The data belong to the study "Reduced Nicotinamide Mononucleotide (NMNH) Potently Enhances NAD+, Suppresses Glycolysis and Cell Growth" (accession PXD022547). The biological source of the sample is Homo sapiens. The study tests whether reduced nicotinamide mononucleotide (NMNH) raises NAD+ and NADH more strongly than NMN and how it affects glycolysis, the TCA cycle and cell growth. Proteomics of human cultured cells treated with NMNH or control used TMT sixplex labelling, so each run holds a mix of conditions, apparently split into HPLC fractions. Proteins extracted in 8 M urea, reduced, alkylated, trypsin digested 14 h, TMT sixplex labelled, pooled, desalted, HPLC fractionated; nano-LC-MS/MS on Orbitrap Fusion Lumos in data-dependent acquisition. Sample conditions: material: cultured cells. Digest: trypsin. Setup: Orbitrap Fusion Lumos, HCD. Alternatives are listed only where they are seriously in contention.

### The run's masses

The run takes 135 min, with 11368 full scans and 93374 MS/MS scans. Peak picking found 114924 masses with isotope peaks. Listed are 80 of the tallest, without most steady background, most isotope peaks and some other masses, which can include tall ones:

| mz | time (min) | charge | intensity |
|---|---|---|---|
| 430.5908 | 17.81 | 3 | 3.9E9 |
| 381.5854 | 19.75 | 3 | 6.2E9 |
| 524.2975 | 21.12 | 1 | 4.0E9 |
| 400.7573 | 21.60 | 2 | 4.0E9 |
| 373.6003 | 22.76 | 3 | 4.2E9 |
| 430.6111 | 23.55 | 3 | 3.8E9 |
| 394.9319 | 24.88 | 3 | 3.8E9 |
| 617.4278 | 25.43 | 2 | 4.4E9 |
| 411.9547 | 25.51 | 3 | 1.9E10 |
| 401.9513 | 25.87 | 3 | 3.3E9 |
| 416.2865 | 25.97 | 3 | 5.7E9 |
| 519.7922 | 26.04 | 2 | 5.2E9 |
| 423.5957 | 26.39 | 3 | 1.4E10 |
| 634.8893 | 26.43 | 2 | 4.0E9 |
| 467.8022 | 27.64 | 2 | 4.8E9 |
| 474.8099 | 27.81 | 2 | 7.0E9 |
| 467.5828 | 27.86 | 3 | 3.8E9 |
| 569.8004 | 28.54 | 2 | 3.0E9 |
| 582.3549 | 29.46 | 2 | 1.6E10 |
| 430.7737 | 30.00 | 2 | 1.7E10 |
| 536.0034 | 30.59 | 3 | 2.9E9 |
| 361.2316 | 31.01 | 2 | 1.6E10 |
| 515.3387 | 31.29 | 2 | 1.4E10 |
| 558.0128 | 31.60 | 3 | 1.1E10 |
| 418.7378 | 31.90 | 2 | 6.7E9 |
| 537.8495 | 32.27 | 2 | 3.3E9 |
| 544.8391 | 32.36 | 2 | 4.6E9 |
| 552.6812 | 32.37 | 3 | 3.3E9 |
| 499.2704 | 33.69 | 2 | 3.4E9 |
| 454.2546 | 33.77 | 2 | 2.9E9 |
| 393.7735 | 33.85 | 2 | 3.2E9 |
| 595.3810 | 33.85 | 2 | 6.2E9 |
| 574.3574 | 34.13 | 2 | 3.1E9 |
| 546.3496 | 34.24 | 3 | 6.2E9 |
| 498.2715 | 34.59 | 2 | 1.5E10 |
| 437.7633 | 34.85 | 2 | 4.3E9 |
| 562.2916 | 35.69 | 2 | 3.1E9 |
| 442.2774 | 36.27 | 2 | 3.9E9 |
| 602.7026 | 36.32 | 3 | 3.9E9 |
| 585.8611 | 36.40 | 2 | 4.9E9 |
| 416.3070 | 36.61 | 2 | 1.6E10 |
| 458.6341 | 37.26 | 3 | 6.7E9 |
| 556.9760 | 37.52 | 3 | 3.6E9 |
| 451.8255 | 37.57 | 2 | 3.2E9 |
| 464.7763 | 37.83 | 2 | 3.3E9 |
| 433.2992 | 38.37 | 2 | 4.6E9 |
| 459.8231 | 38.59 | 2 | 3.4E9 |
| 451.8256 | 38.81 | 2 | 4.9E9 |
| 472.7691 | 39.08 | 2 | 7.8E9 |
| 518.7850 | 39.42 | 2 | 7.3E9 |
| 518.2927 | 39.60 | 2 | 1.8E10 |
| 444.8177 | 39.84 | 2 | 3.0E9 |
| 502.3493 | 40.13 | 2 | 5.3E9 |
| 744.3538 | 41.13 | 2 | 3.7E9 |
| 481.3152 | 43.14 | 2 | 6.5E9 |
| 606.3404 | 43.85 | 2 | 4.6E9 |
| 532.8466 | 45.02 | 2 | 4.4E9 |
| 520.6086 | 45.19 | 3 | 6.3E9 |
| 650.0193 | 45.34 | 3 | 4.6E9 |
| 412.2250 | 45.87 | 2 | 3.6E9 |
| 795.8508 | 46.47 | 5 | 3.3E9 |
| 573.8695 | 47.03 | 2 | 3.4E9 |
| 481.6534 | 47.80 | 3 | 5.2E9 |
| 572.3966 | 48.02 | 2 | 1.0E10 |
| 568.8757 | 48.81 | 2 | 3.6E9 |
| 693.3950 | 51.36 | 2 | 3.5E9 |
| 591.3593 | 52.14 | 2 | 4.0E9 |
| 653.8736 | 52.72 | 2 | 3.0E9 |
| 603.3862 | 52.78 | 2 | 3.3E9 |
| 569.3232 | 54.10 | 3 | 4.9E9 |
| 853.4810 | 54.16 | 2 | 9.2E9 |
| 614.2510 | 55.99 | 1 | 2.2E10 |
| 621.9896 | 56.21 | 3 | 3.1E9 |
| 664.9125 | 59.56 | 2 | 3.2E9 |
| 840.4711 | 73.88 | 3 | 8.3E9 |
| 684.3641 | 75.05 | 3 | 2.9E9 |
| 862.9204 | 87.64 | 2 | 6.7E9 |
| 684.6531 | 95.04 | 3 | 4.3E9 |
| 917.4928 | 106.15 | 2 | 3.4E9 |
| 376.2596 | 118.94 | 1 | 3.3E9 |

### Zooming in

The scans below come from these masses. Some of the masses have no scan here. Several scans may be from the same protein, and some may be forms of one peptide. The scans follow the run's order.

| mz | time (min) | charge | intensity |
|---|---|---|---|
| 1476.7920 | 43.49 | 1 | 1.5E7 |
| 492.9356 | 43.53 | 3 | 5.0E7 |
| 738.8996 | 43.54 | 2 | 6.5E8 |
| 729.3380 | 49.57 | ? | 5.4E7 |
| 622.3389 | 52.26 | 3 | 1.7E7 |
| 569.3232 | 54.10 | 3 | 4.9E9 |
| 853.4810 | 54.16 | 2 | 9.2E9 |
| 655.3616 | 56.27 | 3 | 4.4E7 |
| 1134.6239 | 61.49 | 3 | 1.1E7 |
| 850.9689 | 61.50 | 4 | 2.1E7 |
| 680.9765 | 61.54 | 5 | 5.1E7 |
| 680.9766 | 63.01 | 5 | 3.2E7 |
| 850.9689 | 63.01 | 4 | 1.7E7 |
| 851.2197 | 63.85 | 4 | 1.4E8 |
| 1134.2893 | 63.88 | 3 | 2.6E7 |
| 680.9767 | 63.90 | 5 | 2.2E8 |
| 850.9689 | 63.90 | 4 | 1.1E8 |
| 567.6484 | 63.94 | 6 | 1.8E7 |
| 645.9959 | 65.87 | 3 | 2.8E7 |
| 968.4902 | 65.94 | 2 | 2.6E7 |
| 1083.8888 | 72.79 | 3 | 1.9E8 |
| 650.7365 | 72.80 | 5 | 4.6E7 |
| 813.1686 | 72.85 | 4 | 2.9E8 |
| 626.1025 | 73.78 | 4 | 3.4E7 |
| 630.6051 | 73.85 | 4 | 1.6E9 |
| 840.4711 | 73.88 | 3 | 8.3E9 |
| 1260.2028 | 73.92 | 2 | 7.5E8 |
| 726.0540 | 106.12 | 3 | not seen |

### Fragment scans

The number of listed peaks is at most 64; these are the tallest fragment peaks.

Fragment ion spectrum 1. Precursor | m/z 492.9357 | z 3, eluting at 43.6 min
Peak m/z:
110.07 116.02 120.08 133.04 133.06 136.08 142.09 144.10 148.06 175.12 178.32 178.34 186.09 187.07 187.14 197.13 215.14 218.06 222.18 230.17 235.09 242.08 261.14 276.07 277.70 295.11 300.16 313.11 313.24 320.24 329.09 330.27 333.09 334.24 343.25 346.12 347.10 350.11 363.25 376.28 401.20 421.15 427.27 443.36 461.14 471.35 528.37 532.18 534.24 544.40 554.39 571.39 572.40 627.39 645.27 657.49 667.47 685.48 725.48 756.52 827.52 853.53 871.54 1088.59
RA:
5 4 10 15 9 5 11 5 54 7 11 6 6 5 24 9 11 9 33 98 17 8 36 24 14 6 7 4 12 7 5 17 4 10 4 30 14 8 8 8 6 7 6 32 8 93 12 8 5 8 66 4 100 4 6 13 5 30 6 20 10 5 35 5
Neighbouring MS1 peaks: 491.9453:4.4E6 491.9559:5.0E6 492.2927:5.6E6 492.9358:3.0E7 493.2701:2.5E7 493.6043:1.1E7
Fragment assignments: 133.04 is C(cam) immonium | 148.06 is y1 | 186.09 is GQ internal | 187.07 is AD internal | 187.14 is IT-CO internal | 197.13 is IT-H2O internal | 215.14 is IT internal | 218.06 is C[Carbamidomethyl]G internal | 230.17 is intact tag | 261.14 is y2 | 276.07 is DC[Carbamidomethyl] internal | 277.70 is b3-H2O(2+) | 300.16 is IAD internal | 330.27 is a1 | 333.09 is DC[Carbamidomethyl]G internal | 334.24 is b4-H2O(2+) | 346.12 is C[Carbamidomethyl]GQ internal | 347.10 is ADC[Carbamidomethyl] internal | 401.20 is TIAD internal | 427.27 is b6-H2O(2+) | 443.36 is a2 | 461.14 is DC[Carbamidomethyl]GQ internal | 471.35 is b2 | 544.40 is a3 | 554.39 is b3-H2O | 572.40 is b3 | 657.49 is a4 | 667.47 is b4-H2O | 685.48 is b4 | 756.52 is b5 | 853.53 is b6-H2O | 871.54 is b6 | 1088.59 is b8
Candidate: K[TMT6plex]ITIADC[Carbamidomethyl]GQLE (very strong)
Source protein: Peptidyl-prolyl cis-trans isomerase A (PPIA, P62937)

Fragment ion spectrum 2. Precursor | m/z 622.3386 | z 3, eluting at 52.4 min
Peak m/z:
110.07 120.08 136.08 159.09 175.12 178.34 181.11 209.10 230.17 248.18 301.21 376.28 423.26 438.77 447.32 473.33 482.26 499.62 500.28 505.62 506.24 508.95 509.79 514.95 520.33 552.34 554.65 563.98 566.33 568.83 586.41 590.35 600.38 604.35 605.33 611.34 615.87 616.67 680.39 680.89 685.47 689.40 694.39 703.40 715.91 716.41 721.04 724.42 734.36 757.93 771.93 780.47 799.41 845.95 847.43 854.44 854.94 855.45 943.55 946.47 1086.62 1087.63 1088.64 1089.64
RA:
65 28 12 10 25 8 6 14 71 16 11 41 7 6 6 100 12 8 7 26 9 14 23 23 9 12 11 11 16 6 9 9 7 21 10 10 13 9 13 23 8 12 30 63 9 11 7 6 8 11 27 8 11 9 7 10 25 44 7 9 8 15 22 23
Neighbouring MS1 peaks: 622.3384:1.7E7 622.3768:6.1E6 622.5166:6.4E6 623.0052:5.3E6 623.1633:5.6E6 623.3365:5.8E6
Fragment assignments: 175.12 is y1 | 209.10 is y3-H2O(2+) | 230.17 is intact tag | 506.24 is y4 | 509.79 is b5(2+) | 566.33 is b6(2+) | 615.87 is b7(2+) | 616.67 is p-NH3(3+) | 680.39 is b8(2+) | 715.91 is b9(2+) | 716.41 is b9(2+) M+1 | 734.36 is y6 | 845.95 is b11(2+) | 847.43 is y7
Candidate: [TMT6plex]-K[TMT6plex]EGMNIVEAMER (moderate)
Source protein: Peptidyl-prolyl cis-trans isomerase A (PPIA, P62937), if the peptide is right

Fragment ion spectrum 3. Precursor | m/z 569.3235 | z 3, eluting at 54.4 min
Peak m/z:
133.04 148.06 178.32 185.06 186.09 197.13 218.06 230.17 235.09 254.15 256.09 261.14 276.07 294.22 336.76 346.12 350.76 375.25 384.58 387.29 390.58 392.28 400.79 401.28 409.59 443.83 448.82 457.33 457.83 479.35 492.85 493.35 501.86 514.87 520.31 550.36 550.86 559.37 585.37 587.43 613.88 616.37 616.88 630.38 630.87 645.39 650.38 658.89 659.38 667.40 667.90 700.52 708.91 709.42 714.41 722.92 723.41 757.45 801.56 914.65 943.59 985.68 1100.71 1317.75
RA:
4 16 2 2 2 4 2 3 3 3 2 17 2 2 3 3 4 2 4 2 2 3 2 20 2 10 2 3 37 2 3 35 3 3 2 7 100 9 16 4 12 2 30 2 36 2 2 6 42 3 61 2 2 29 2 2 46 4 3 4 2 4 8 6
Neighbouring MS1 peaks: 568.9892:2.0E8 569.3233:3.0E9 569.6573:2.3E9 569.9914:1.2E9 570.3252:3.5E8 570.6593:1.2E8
Compared with scan 1, this peptide measures about 229.16 Da heavier. Shared peaks include that scan's y1 and y2. Moved by the same mass: scan 1's b2 to 700.52, b3 to 801.56, b4 to 914.65, b5 to 985.68, b6 to 1100.71.
Fragment assignments: 133.04 is C(cam) immonium | 148.06 is y1 | 186.09 is GQ internal | 218.06 is C[Carbamidomethyl]G internal | 230.17 is intact tag | 261.14 is y2 | 276.07 is DC[Carbamidomethyl] internal | 294.22 is b1(2+) | 346.12 is C[Carbamidomethyl]GQ internal | 350.76 is b2(2+) | 392.28 is b3-H2O(2+) | 401.28 is b3(2+) | 448.82 is b4-H2O(2+) | 457.83 is b4(2+) | 493.35 is b5(2+) | 550.86 is b6(2+) | 587.43 is b1 | 630.87 is b7(2+) | 650.38 is b8-H2O(2+) | 659.38 is b8(2+) | 700.52 is b2 | 714.41 is b9-H2O(2+) | 723.41 is b9(2+) | 801.56 is b3 | 914.65 is b4 | 985.68 is b5 | 1100.71 is b6 | 1317.75 is b8
Candidate: [TMT6plex]-K[TMT6plex]ITIADC[Carbamidomethyl]GQLE (very strong)
Source protein: Peptidyl-prolyl cis-trans isomerase A (PPIA, P62937)

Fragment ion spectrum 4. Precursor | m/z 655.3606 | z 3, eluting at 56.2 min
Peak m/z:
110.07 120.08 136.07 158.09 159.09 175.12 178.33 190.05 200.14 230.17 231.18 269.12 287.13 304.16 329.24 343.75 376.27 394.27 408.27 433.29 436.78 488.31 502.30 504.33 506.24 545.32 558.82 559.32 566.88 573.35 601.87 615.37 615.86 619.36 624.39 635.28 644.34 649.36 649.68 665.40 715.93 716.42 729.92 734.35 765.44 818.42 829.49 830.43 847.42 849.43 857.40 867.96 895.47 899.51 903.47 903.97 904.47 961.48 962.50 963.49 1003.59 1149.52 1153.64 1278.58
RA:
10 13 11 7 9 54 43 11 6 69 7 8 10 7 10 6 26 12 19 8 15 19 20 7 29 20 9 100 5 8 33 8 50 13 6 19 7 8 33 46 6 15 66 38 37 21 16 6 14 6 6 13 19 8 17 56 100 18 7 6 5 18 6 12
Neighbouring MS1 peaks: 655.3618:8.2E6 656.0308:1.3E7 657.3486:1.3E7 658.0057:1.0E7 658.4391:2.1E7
Fragment assignments: 158.09 is y1-NH3 | 175.12 is y1 | 230.17 is intact tag | 287.13 is y2-NH3 | 304.16 is y2 | 329.24 is b1 | 343.75 is b2(2+) | 408.27 is b3(2+) | 436.78 is b4(2+) | 502.30 is b5(2+) | 506.24 is y4 | 559.32 is b6(2+) | 615.86 is b7(2+) | 635.28 is y5 | 649.68 is p-NH3(3+) | 665.40 is b8(2+) | 729.92 is b9(2+) | 734.35 is y6 | 765.44 is b10(2+) | 818.42 is y12(2+) | 847.42 is y7 | 961.48 is y8 | 1003.59 is b5 | 1149.52 is y10 | 1278.58 is y11
Candidate: [TMT6plex]-VK[TMT6plex]EGMNIVEAMER (very strong)
Source protein: Peptidyl-prolyl cis-trans isomerase A (PPIA, P62937)

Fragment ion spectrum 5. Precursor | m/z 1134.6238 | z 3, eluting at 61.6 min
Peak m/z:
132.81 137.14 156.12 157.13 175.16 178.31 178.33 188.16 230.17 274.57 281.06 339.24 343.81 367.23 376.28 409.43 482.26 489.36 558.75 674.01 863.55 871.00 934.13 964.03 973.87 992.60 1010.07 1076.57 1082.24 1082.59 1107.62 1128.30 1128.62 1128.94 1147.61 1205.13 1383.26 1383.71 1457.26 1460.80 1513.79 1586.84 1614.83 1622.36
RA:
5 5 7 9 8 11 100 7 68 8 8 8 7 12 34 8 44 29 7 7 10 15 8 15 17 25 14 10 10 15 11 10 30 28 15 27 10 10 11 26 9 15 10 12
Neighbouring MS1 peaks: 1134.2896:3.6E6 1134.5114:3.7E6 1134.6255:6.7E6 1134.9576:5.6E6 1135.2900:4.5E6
Fragment assignments: 230.17 is intact tag | 339.24 is a1 | 367.23 is b1 | 376.28 is y1 | 482.26 is b2 | 489.36 is y2 | 863.55 is y5 | 871.00 is y10(2+) | 964.03 is y12(2+) | 973.87 is y20(3+) | 992.60 is y6 | 1107.62 is y7 | 1128.62 is p-NH3(3+) | 1205.13 is b16(2+)
Candidate: [TMT6plex]-HN[Deamidated]GTGGK[TMT6plex]SIYGEK[TMT6plex]FEDENFILK[TMT6plex] at M+1 (strong)
Source protein: Peptidyl-prolyl cis-trans isomerase A (PPIA, P62937)

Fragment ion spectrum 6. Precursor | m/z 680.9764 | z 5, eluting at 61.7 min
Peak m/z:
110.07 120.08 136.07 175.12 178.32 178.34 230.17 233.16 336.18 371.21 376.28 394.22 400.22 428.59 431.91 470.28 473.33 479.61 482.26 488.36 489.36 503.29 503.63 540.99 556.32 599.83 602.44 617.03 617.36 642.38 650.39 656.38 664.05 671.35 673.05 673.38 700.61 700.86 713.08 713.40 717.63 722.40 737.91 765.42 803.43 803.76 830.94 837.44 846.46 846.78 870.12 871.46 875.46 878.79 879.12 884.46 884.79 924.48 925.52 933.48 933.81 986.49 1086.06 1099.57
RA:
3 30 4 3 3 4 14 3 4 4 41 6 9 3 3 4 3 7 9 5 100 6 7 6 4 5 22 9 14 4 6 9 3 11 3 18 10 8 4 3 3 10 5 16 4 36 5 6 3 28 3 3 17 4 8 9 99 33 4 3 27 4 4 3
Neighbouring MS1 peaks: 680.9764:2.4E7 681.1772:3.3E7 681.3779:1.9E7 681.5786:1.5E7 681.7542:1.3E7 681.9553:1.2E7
Fragment assignments: 110.07 is H immonium | 120.08 is F immonium | 136.07 is Y immonium | 230.17 is intact tag | 371.21 is b7(3+) | 376.28 is y1 | 400.22 is b8(3+) | 482.26 is b2 | 489.36 is y2 | 556.32 is b7(2+) | 599.83 is b8(2+) | 602.44 is y3 | 656.38 is b9(2+) | 673.38 is b13(3+) | 722.40 is b14(3+) | 737.91 is b10(2+) | 765.42 is b15(3+) | 803.76 is b16(3+) | 830.94 is b12(2+) | 846.78 is b17(3+) | 884.79 is b18(3+) | 933.81 is b19(3+)
Candidate: [TMT6plex]-HN[Deamidated]GTGGK[TMT6plex]SIYGEK[TMT6plex]FEDENFILK[TMT6plex] (strong)
Source protein: Peptidyl-prolyl cis-trans isomerase A (PPIA, P62937)

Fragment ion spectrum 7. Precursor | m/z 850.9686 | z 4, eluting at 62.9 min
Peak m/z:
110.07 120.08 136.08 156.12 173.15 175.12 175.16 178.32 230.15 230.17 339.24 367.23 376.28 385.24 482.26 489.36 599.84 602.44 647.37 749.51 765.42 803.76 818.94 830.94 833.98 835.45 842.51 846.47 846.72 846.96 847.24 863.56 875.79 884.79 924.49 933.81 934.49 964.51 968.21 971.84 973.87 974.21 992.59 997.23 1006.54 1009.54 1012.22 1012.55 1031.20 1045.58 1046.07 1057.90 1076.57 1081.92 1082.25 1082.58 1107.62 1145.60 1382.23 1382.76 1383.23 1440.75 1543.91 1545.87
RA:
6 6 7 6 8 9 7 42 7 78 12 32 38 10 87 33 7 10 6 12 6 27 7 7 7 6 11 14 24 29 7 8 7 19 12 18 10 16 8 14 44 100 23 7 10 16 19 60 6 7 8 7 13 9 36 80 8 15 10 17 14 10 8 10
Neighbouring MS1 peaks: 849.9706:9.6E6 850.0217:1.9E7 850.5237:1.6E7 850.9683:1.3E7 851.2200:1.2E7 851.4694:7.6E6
Same neutral mass as scan 6, at another charge. Recurring here: that scan's b12(2+), b15(3+), b16(3+), b18(3+), b19(3+), y1, y2 and y3.
Fragment assignments: 110.07 is H immonium | 120.08 is F immonium | 136.08 is Y immonium | 230.17 is intact tag | 339.24 is a1 | 367.23 is b1 | 376.28 is y1 | 482.26 is b2 | 489.36 is y2 | 599.84 is b8(2+) | 602.44 is y3 | 647.37 is b9-H2O(2+) | 749.51 is y4 | 765.42 is b15(3+) | 803.76 is b16(3+) | 830.94 is b12(2+) | 846.47 is p-H2O(4+) | 846.72 is p-NH3(4+) | 863.56 is y5 | 884.79 is b18(3+) | 933.81 is b19(3+) | 973.87 is y20(3+) | 974.21 is y20(3+) M+1 | 992.59 is y6 | 1012.22 is y21(3+) | 1012.55 is y21(3+) M+1 | 1045.58 is y13(2+) | 1107.62 is y7
Candidate: [TMT6plex]-HN[Deamidated]GTGGK[TMT6plex]SIYGEK[TMT6plex]FEDENFILK[TMT6plex] (very strong)
Source protein: Peptidyl-prolyl cis-trans isomerase A (PPIA, P62937)

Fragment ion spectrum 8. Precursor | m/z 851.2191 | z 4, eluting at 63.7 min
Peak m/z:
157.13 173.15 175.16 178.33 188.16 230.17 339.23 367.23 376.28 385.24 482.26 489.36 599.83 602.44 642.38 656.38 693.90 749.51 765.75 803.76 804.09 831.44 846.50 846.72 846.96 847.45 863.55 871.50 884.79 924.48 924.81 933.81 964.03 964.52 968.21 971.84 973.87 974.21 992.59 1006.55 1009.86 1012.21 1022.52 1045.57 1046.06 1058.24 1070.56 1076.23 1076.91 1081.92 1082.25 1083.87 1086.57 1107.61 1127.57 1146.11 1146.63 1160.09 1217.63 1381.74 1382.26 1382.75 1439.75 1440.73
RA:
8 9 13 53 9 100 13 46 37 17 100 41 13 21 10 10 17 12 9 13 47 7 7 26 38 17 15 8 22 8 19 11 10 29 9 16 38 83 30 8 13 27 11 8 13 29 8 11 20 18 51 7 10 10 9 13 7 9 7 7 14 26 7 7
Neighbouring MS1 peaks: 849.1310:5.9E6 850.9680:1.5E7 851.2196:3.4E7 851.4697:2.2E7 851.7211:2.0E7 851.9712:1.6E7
Fragment assignments: 230.17 is intact tag | 339.23 is a1 | 367.23 is b1 | 376.28 is y1 | 482.26 is b2 | 489.36 is y2 | 599.83 is b8(2+) | 602.44 is y3 | 656.38 is b9(2+) | 749.51 is y4 | 803.76 is b16(3+) | 804.09 is b16(3+) M+1 | 863.55 is y5 | 884.79 is b18(3+) | 933.81 is b19(3+) | 964.03 is y12(2+) | 973.87 is y20(3+) | 974.21 is y20(3+) M+1 | 992.59 is y6 | 1012.21 is y21(3+) | 1045.57 is y13(2+)
Candidate: [TMT6plex]-HN[Deamidated]GTGGK[TMT6plex]SIYGEK[TMT6plex]FEDENFILK[TMT6plex] at M+1 (strong)
Source protein: Peptidyl-prolyl cis-trans isomerase A (PPIA, P62937)

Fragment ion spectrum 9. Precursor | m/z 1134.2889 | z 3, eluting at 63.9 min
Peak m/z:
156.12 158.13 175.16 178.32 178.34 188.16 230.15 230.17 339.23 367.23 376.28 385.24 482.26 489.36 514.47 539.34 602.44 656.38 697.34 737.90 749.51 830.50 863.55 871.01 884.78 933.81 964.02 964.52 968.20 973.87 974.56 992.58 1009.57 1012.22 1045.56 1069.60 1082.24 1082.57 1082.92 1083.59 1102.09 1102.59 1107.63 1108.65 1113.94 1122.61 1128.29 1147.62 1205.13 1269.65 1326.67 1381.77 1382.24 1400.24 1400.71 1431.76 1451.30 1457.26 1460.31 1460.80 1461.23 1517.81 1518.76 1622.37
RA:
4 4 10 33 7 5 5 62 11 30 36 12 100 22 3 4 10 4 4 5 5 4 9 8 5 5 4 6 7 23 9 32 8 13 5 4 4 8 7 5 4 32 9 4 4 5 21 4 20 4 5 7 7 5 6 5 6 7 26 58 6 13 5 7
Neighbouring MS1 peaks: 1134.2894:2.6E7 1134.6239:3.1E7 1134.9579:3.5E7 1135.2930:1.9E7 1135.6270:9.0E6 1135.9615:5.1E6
Same neutral mass as scan 7, at another charge. The peaks in common include scan 7's y3, y4, y5, y6, y7, y13(2+), y20(3+) and y21(3+).
Fragment assignments: 230.17 is intact tag | 339.23 is a1 | 367.23 is b1 | 376.28 is y1 | 482.26 is b2 | 489.36 is y2 | 602.44 is y3 | 656.38 is b9(2+) | 697.34 is b5 | 737.90 is b10(2+) | 749.51 is y4 | 863.55 is y5 | 871.01 is y10(2+) | 964.02 is y12(2+) | 964.52 is y12(2+) M+1 | 973.87 is y20(3+) | 992.58 is y6 | 1009.57 is b13(2+) | 1012.22 is y21(3+) | 1045.56 is y13(2+) | 1102.09 is y14(2+) | 1107.63 is y7 | 1128.29 is p-H2O(3+) | 1147.62 is b15(2+) | 1205.13 is b16(2+) | 1269.65 is b17(2+) | 1326.67 is b18(2+) | 1451.30 is y20-H2O(2+) | 1460.31 is y20(2+) | 1460.80 is y20(2+) M+1 | 1517.81 is y21(2+)
Candidate: [TMT6plex]-HN[Deamidated]GTGGK[TMT6plex]SIYGEK[TMT6plex]FEDENFILK[TMT6plex] (very strong)
Source protein: Peptidyl-prolyl cis-trans isomerase A (PPIA, P62937)

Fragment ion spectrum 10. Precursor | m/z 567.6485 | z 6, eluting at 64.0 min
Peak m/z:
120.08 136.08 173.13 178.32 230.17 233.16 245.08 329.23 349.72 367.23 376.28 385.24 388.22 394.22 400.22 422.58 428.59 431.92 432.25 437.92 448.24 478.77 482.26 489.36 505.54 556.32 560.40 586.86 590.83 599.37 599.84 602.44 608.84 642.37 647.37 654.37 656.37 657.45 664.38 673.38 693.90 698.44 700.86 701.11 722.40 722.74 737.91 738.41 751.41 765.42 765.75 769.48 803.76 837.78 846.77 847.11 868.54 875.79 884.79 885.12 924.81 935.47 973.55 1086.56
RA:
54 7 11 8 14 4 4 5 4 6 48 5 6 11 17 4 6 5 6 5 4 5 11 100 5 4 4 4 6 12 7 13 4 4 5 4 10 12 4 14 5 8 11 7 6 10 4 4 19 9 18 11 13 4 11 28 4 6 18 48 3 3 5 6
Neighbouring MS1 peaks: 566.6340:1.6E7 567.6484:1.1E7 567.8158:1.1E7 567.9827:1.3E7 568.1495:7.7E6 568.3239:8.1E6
The same neutral mass as scan 6, in a different charge state, but 2 min later. Recurring here: scan 6's b14(3+), b15(3+), b16(3+), b17(3+), b18(3+), y1, y2 and y3.
Fragment assignments: 120.08 is F immonium | 136.08 is Y immonium | 230.17 is intact tag | 245.08 is ED internal | 367.23 is b1 | 376.28 is y1 | 400.22 is b8(3+) | 437.92 is b9(3+) | 482.26 is b2 | 489.36 is y2 | 556.32 is b7(2+) | 590.83 is b8-H2O(2+) | 599.84 is b8(2+) | 602.44 is y3 | 647.37 is b9-H2O(2+) | 656.37 is b9(2+) | 673.38 is b13(3+) | 722.40 is b14(3+) | 722.74 is b14(3+) M+1 | 737.91 is b10(2+) | 738.41 is b10(2+) M+1 | 765.42 is b15(3+) | 765.75 is b15(3+) M+1 | 803.76 is b16(3+) | 846.77 is b17(3+) | 847.11 is b17(3+) M+1 | 884.79 is b18(3+) | 885.12 is b18(3+) M+1
Candidate: [TMT6plex]-HN[Deamidated]GTGGK[TMT6plex]SIYGEK[TMT6plex]FEDENFILK[TMT6plex] (very strong)
Source protein: Peptidyl-prolyl cis-trans isomerase A (PPIA, P62937)

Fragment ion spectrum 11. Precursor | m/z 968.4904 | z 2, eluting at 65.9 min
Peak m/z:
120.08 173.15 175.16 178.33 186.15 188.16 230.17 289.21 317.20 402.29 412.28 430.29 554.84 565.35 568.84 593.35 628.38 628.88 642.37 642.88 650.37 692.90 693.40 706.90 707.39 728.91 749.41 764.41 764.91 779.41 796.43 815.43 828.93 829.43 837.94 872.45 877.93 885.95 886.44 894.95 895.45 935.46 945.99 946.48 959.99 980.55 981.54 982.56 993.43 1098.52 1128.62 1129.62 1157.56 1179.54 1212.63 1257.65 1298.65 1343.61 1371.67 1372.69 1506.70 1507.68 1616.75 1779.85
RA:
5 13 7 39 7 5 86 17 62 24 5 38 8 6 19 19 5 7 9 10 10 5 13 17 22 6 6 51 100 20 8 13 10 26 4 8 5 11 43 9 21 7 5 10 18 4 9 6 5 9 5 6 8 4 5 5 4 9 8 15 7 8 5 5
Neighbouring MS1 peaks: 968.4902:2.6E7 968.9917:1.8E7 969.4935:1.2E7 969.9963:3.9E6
Fragment assignments: 120.08 is F immonium | 230.17 is intact tag | 289.21 is a1 | 317.20 is b1 | 402.29 is a2 | 412.28 is b2-H2O | 430.29 is b2 | 565.35 is a3 | 568.84 is b6(2+) | 593.35 is b3 | 642.37 is b7(2+) | 642.88 is b7(2+) M+1 | 650.37 is b4 | 706.90 is b8(2+) | 707.39 is YGEK[TMT6plex] internal | 764.41 is b9(2+) | 779.41 is b5 | 828.93 is b10(2+) | 885.95 is b11(2+) | 1157.56 is y7 | 1506.70 is y10
Candidate: [TMT6plex]-SIYGEK[TMT6plex]FEDENF (very strong)
Source protein: Peptidyl-prolyl cis-trans isomerase A (PPIA, P62937) (or a close relative)

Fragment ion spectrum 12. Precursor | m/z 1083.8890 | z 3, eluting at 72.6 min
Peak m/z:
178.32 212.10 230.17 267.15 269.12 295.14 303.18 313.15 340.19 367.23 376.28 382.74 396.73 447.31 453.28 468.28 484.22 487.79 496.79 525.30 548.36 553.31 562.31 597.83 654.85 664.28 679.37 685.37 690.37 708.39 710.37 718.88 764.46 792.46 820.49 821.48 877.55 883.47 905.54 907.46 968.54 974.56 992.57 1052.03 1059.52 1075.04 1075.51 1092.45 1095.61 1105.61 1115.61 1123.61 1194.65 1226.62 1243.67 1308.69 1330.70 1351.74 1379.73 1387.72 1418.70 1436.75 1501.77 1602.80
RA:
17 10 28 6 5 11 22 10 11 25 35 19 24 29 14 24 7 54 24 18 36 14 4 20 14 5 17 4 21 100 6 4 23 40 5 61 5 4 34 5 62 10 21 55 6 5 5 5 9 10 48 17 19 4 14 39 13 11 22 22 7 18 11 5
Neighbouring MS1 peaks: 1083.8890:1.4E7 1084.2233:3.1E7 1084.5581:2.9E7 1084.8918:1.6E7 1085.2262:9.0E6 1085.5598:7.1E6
Fragment assignments: 212.10 is PN internal | 230.17 is intact tag | 267.15 is FF-CO internal | 269.12 is GPN internal | 295.14 is FF internal | 313.15 is PNT internal | 340.19 is b5(2+) | 367.23 is b1 | 376.28 is y1 | 396.73 is b6(2+) | 447.31 is y2 | 453.28 is b7(2+) | 468.28 is b2 | 484.22 is PNTNG internal | 487.79 is b8-H2O(2+) | 496.79 is b8(2+) | 525.30 is b3 | 548.36 is y3 | 553.31 is b9-H2O(2+) | 562.31 is b9(2+) | 597.83 is b10(2+) | 654.85 is b11(2+) | 679.37 is b5 | 685.37 is y10-H2O(2+) | 690.37 is b12(2+) | 708.39 is y4 | 710.37 is b13-NH3(2+) | 718.88 is b13(2+) | 764.46 is a6 | 792.46 is b6 | 821.48 is y5 | 877.55 is a7 | 905.54 is b7 | 907.46 is y14(2+) | 968.54 is y6 | 974.56 is b8-H2O | 992.57 is b8 | 1059.52 is b20-NH3(2+) | 1095.61 is a9 | 1105.61 is b9-H2O | 1115.61 is y7 | 1123.61 is b9 | 1194.65 is b10 | 1243.67 is y8 | 1308.69 is b11 | 1330.70 is y9 | 1351.74 is a12 | 1379.73 is b12 | 1387.72 is y10 | 1436.75 is b13 | 1501.77 is y11 | 1602.80 is y12
Candidate: [TMT6plex]-HTGPGILSMANAGPNTNGSQFFIC[Carbamidomethyl]TAK[TMT6plex] (very strong)
Source protein: Peptidyl-prolyl cis-trans isomerase A (PPIA, P62937)

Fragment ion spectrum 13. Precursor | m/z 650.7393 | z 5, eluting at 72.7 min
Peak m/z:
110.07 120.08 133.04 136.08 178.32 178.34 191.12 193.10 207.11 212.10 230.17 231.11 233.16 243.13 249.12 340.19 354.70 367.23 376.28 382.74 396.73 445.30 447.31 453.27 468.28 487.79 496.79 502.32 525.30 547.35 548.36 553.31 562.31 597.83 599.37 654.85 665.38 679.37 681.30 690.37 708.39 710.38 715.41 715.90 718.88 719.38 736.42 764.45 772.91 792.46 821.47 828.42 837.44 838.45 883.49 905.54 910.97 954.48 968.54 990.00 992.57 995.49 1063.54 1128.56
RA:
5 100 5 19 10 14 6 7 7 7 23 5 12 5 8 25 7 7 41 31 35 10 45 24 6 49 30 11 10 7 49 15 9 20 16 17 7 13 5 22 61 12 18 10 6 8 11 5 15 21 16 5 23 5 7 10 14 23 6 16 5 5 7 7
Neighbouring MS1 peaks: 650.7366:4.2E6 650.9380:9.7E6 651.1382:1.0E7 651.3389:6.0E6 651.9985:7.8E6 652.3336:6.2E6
Same neutral mass as scan 12, at another charge and at about the same time. The peaks in common include scan 12's b12(2+), b13(2+), y1, y2, y3, y4, y5 and y6.
Fragment assignments: 110.07 is H immonium | 120.08 is F immonium | 133.04 is C(cam) immonium | 212.10 is PN internal | 230.17 is intact tag | 340.19 is b5(2+) | 354.70 is y4(2+) | 367.23 is b1 | 376.28 is y1 | 396.73 is b6(2+) | 447.31 is y2 | 453.27 is b7(2+) | 468.28 is b2 | 487.79 is b8-H2O(2+) | 496.79 is b8(2+) | 525.30 is b3 | 548.36 is y3 | 553.31 is b9-H2O(2+) | 562.31 is b9(2+) | 597.83 is b10(2+) | 654.85 is b11(2+) | 679.37 is b5 | 690.37 is b12(2+) | 708.39 is y4 | 718.88 is b13(2+) | 719.38 is b13(2+) M+1 | 792.46 is b6 | 821.47 is y5 | 905.54 is b7 | 968.54 is y6 | 992.57 is b8 | 995.49 is b19-NH3(2+)
Candidate: [TMT6plex]-HTGPGILSMANAGPNTNGSQFFIC[Carbamidomethyl]TAK[TMT6plex] (very strong)
Source protein: Peptidyl-prolyl cis-trans isomerase A (PPIA, P62937)

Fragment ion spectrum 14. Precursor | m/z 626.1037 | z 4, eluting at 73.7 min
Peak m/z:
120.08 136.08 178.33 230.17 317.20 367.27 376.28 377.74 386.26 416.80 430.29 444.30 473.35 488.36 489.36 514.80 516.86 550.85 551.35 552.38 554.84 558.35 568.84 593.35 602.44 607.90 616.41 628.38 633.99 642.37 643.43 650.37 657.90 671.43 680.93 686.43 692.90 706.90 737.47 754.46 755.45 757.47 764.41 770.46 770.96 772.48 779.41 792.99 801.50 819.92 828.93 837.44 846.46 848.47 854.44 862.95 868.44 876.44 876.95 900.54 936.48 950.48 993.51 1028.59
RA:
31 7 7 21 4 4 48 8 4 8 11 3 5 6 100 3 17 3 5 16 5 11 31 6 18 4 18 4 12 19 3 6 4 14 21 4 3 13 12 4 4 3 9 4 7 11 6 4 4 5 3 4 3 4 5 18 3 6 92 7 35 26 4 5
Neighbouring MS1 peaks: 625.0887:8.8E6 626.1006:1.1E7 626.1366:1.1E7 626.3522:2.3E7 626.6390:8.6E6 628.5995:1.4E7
Compared with scan 11, this peptide measures about 565.42 Da heavier. Recurring here: scan 11's b2, b3, b4, b5, b6(2+), b7(2+), b8(2+) and b9(2+).
Fragment assignments: 120.08 is F immonium | 136.08 is Y immonium | 230.17 is intact tag | 317.20 is b1 | 376.28 is y1 | 430.29 is b2 | 489.36 is y2 | 568.84 is b6(2+) | 593.35 is b3 | 602.44 is y3 | 642.37 is b7(2+) | 650.37 is b4 | 706.90 is b8(2+) | 764.41 is b9(2+) | 779.41 is b5 | 819.92 is b10(2+) | 868.44 is b11-NH3(2+) | 876.95 is b11(2+) | 950.48 is b12(2+)
Candidate: [TMT6plex]-SIYGEK[TMT6plex]FEDE[Dehydrated]NFILK[TMT6plex] (weak); or [TMT6plex]-SIYGEK[TMT6plex]FED[Dehydrated]ENFILK[TMT6plex] (very weak)
The doubt is over which residue is modified.
Source protein: Peptidyl-prolyl cis-trans isomerase A (PPIA, P62937)

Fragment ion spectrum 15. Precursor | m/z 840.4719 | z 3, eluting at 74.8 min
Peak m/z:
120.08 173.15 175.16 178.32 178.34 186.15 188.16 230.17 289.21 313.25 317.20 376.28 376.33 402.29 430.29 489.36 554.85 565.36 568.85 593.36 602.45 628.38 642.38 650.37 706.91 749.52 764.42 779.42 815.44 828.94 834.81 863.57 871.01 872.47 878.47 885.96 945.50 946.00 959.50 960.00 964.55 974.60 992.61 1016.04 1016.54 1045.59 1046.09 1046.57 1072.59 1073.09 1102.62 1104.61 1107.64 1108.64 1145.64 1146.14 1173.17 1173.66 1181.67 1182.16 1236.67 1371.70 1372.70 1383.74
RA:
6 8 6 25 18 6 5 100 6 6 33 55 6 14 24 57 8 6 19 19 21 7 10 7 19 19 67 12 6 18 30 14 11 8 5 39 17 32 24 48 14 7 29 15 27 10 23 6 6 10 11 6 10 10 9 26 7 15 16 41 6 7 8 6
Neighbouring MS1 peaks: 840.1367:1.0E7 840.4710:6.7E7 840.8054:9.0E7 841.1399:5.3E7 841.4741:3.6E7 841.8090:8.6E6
Compared with scan 11, the neutral mass is about 583.43 Da heavier. Recurring here: scan 11's b4, b5, b6(2+), b7(2+), b8(2+), b9(2+), b10(2+) and b11(2+).
Fragment assignments: 120.08 is F immonium | 230.17 is intact tag | 289.21 is a1 | 317.20 is b1 | 376.28 is y1 | 402.29 is a2 | 430.29 is b2 | 489.36 is y2 | 565.36 is a3 | 568.85 is b6(2+) | 593.36 is b3 | 602.45 is y3 | 642.38 is b7(2+) | 650.37 is b4 | 706.91 is b8(2+) | 749.52 is y4 | 764.42 is b9(2+) | 779.42 is b5 | 828.94 is b10(2+) | 834.81 is p-NH3(3+) | 863.57 is y5 | 871.01 is y10(2+) | 885.96 is b11(2+) | 959.50 is b12(2+) | 960.00 is b12(2+) M+1 | 974.60 is y6-H2O | 992.61 is y6 | 1016.04 is b13(2+) | 1016.54 is b13(2+) M+1 | 1045.59 is y13(2+) | 1046.09 is y13(2+) M+1 | 1072.59 is b14(2+) | 1073.09 is b14(2+) M+1 | 1107.64 is y7 | 1108.64 is y7 M+1 | 1236.67 is y8 | 1383.74 is y9
Candidate: [TMT6plex]-SIYGEK[TMT6plex]FEDENFILK[TMT6plex] (very strong)
Source protein: Peptidyl-prolyl cis-trans isomerase A (PPIA, P62937)

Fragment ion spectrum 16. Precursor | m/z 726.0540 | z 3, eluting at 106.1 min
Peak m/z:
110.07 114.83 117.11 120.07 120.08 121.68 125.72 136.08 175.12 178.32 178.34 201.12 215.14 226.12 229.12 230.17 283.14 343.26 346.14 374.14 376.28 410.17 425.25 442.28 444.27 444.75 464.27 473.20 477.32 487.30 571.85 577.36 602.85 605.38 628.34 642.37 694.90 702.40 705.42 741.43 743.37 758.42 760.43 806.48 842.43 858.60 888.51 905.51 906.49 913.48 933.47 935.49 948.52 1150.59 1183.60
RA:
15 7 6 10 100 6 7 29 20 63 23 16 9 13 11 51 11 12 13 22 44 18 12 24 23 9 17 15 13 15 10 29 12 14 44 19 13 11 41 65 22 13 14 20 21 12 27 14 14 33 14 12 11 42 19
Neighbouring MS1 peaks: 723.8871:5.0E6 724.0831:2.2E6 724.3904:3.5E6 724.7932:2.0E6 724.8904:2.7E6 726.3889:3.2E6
Fragment assignments: 120.08 is F immonium | 175.12 is y1 | 230.17 is intact tag | 410.17 is FFD internal | 425.25 is y4-NH3 | 442.28 is y4 | 444.27 is b2 | 628.34 is y6 | 642.37 is b4 | 741.43 is b5 | 743.37 is y7 | 842.43 is y8 | 888.51 is b6 | 913.48 is y9 | 1150.59 is b8
Candidate: [TMT6plex]-VN[Deamidated]PTVFFDIAVDGEPLGR (very strong)
Source protein: Peptidyl-prolyl cis-trans isomerase A (PPIA, P62937)

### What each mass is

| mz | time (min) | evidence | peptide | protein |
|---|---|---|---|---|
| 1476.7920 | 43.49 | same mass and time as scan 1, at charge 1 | K[TMT6plex]ITIADC[Carbamidomethyl]GQLE | PPIA |
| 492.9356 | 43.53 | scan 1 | K[TMT6plex]ITIADC[Carbamidomethyl]GQLE | PPIA |
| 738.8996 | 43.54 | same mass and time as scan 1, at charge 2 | K[TMT6plex]ITIADC[Carbamidomethyl]GQLE | PPIA |
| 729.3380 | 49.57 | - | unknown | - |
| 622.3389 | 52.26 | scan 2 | [TMT6plex]-K[TMT6plex]EGMNIVEAMER (uncertain) | PPIA, if the peptide is right |
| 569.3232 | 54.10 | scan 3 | [TMT6plex]-K[TMT6plex]ITIADC[Carbamidomethyl]GQLE | PPIA |
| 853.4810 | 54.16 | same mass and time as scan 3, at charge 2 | [TMT6plex]-K[TMT6plex]ITIADC[Carbamidomethyl]GQLE | PPIA |
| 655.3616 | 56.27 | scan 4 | [TMT6plex]-VK[TMT6plex]EGMNIVEAMER | PPIA |
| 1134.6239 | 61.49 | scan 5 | [TMT6plex]-HN[Deamidated]GTGGK[TMT6plex]SIYGEK[TMT6plex]FEDENFILK[TMT6plex] at M+1 | PPIA |
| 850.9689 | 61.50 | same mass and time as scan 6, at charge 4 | [TMT6plex]-HN[Deamidated]GTGGK[TMT6plex]SIYGEK[TMT6plex]FEDENFILK[TMT6plex] | PPIA |
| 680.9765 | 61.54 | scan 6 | [TMT6plex]-HN[Deamidated]GTGGK[TMT6plex]SIYGEK[TMT6plex]FEDENFILK[TMT6plex] | PPIA |
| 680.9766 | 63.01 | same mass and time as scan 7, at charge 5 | [TMT6plex]-HN[Deamidated]GTGGK[TMT6plex]SIYGEK[TMT6plex]FEDENFILK[TMT6plex] | PPIA |
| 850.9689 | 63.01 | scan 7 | [TMT6plex]-HN[Deamidated]GTGGK[TMT6plex]SIYGEK[TMT6plex]FEDENFILK[TMT6plex] | PPIA |
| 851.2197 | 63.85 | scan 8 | [TMT6plex]-HN[Deamidated]GTGGK[TMT6plex]SIYGEK[TMT6plex]FEDENFILK[TMT6plex] at M+1 | PPIA |
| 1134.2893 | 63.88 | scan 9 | [TMT6plex]-HN[Deamidated]GTGGK[TMT6plex]SIYGEK[TMT6plex]FEDENFILK[TMT6plex] | PPIA |
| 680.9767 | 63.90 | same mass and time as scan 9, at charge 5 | [TMT6plex]-HN[Deamidated]GTGGK[TMT6plex]SIYGEK[TMT6plex]FEDENFILK[TMT6plex] | PPIA |
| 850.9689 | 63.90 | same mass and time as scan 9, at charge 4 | [TMT6plex]-HN[Deamidated]GTGGK[TMT6plex]SIYGEK[TMT6plex]FEDENFILK[TMT6plex] | PPIA |
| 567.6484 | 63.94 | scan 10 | [TMT6plex]-HN[Deamidated]GTGGK[TMT6plex]SIYGEK[TMT6plex]FEDENFILK[TMT6plex] | PPIA |
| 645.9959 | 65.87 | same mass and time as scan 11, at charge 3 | [TMT6plex]-SIYGEK[TMT6plex]FEDENF | PPIA (or a close relative) |
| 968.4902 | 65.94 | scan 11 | [TMT6plex]-SIYGEK[TMT6plex]FEDENF | PPIA (or a close relative) |
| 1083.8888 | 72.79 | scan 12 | [TMT6plex]-HTGPGILSMANAGPNTNGSQFFIC[Carbamidomethyl]TAK[TMT6plex] | PPIA |
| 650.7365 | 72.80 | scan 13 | [TMT6plex]-HTGPGILSMANAGPNTNGSQFFIC[Carbamidomethyl]TAK[TMT6plex] | PPIA |
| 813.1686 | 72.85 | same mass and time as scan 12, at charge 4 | [TMT6plex]-HTGPGILSMANAGPNTNGSQFFIC[Carbamidomethyl]TAK[TMT6plex] | PPIA |
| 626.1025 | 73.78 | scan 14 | [TMT6plex]-SIYGEK[TMT6plex]FEDE[Dehydrated]NFILK[TMT6plex] (site uncertain) | PPIA |
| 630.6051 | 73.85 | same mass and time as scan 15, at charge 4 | [TMT6plex]-SIYGEK[TMT6plex]FEDENFILK[TMT6plex] | PPIA |
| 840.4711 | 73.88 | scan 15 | [TMT6plex]-SIYGEK[TMT6plex]FEDENFILK[TMT6plex] | PPIA |
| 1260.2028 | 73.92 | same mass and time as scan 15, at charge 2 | [TMT6plex]-SIYGEK[TMT6plex]FEDENFILK[TMT6plex] | PPIA |
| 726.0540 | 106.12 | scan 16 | [TMT6plex]-VN[Deamidated]PTVFFDIAVDGEPLGR | PPIA |

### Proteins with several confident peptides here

- Scans 1, 3, 4, 5, 6, 7, 8, 9, 10, 11, 12, 13, 14, 15 and 16: 7 peptides of Peptidyl-prolyl cis-trans isomerase A (PPIA, P62937). These scans cover residues 2-19, 70-118, 132-144 and 155-165 of its 165 residues. 1 of the peptides could also come from a close relative. Scan 2 may belong here too.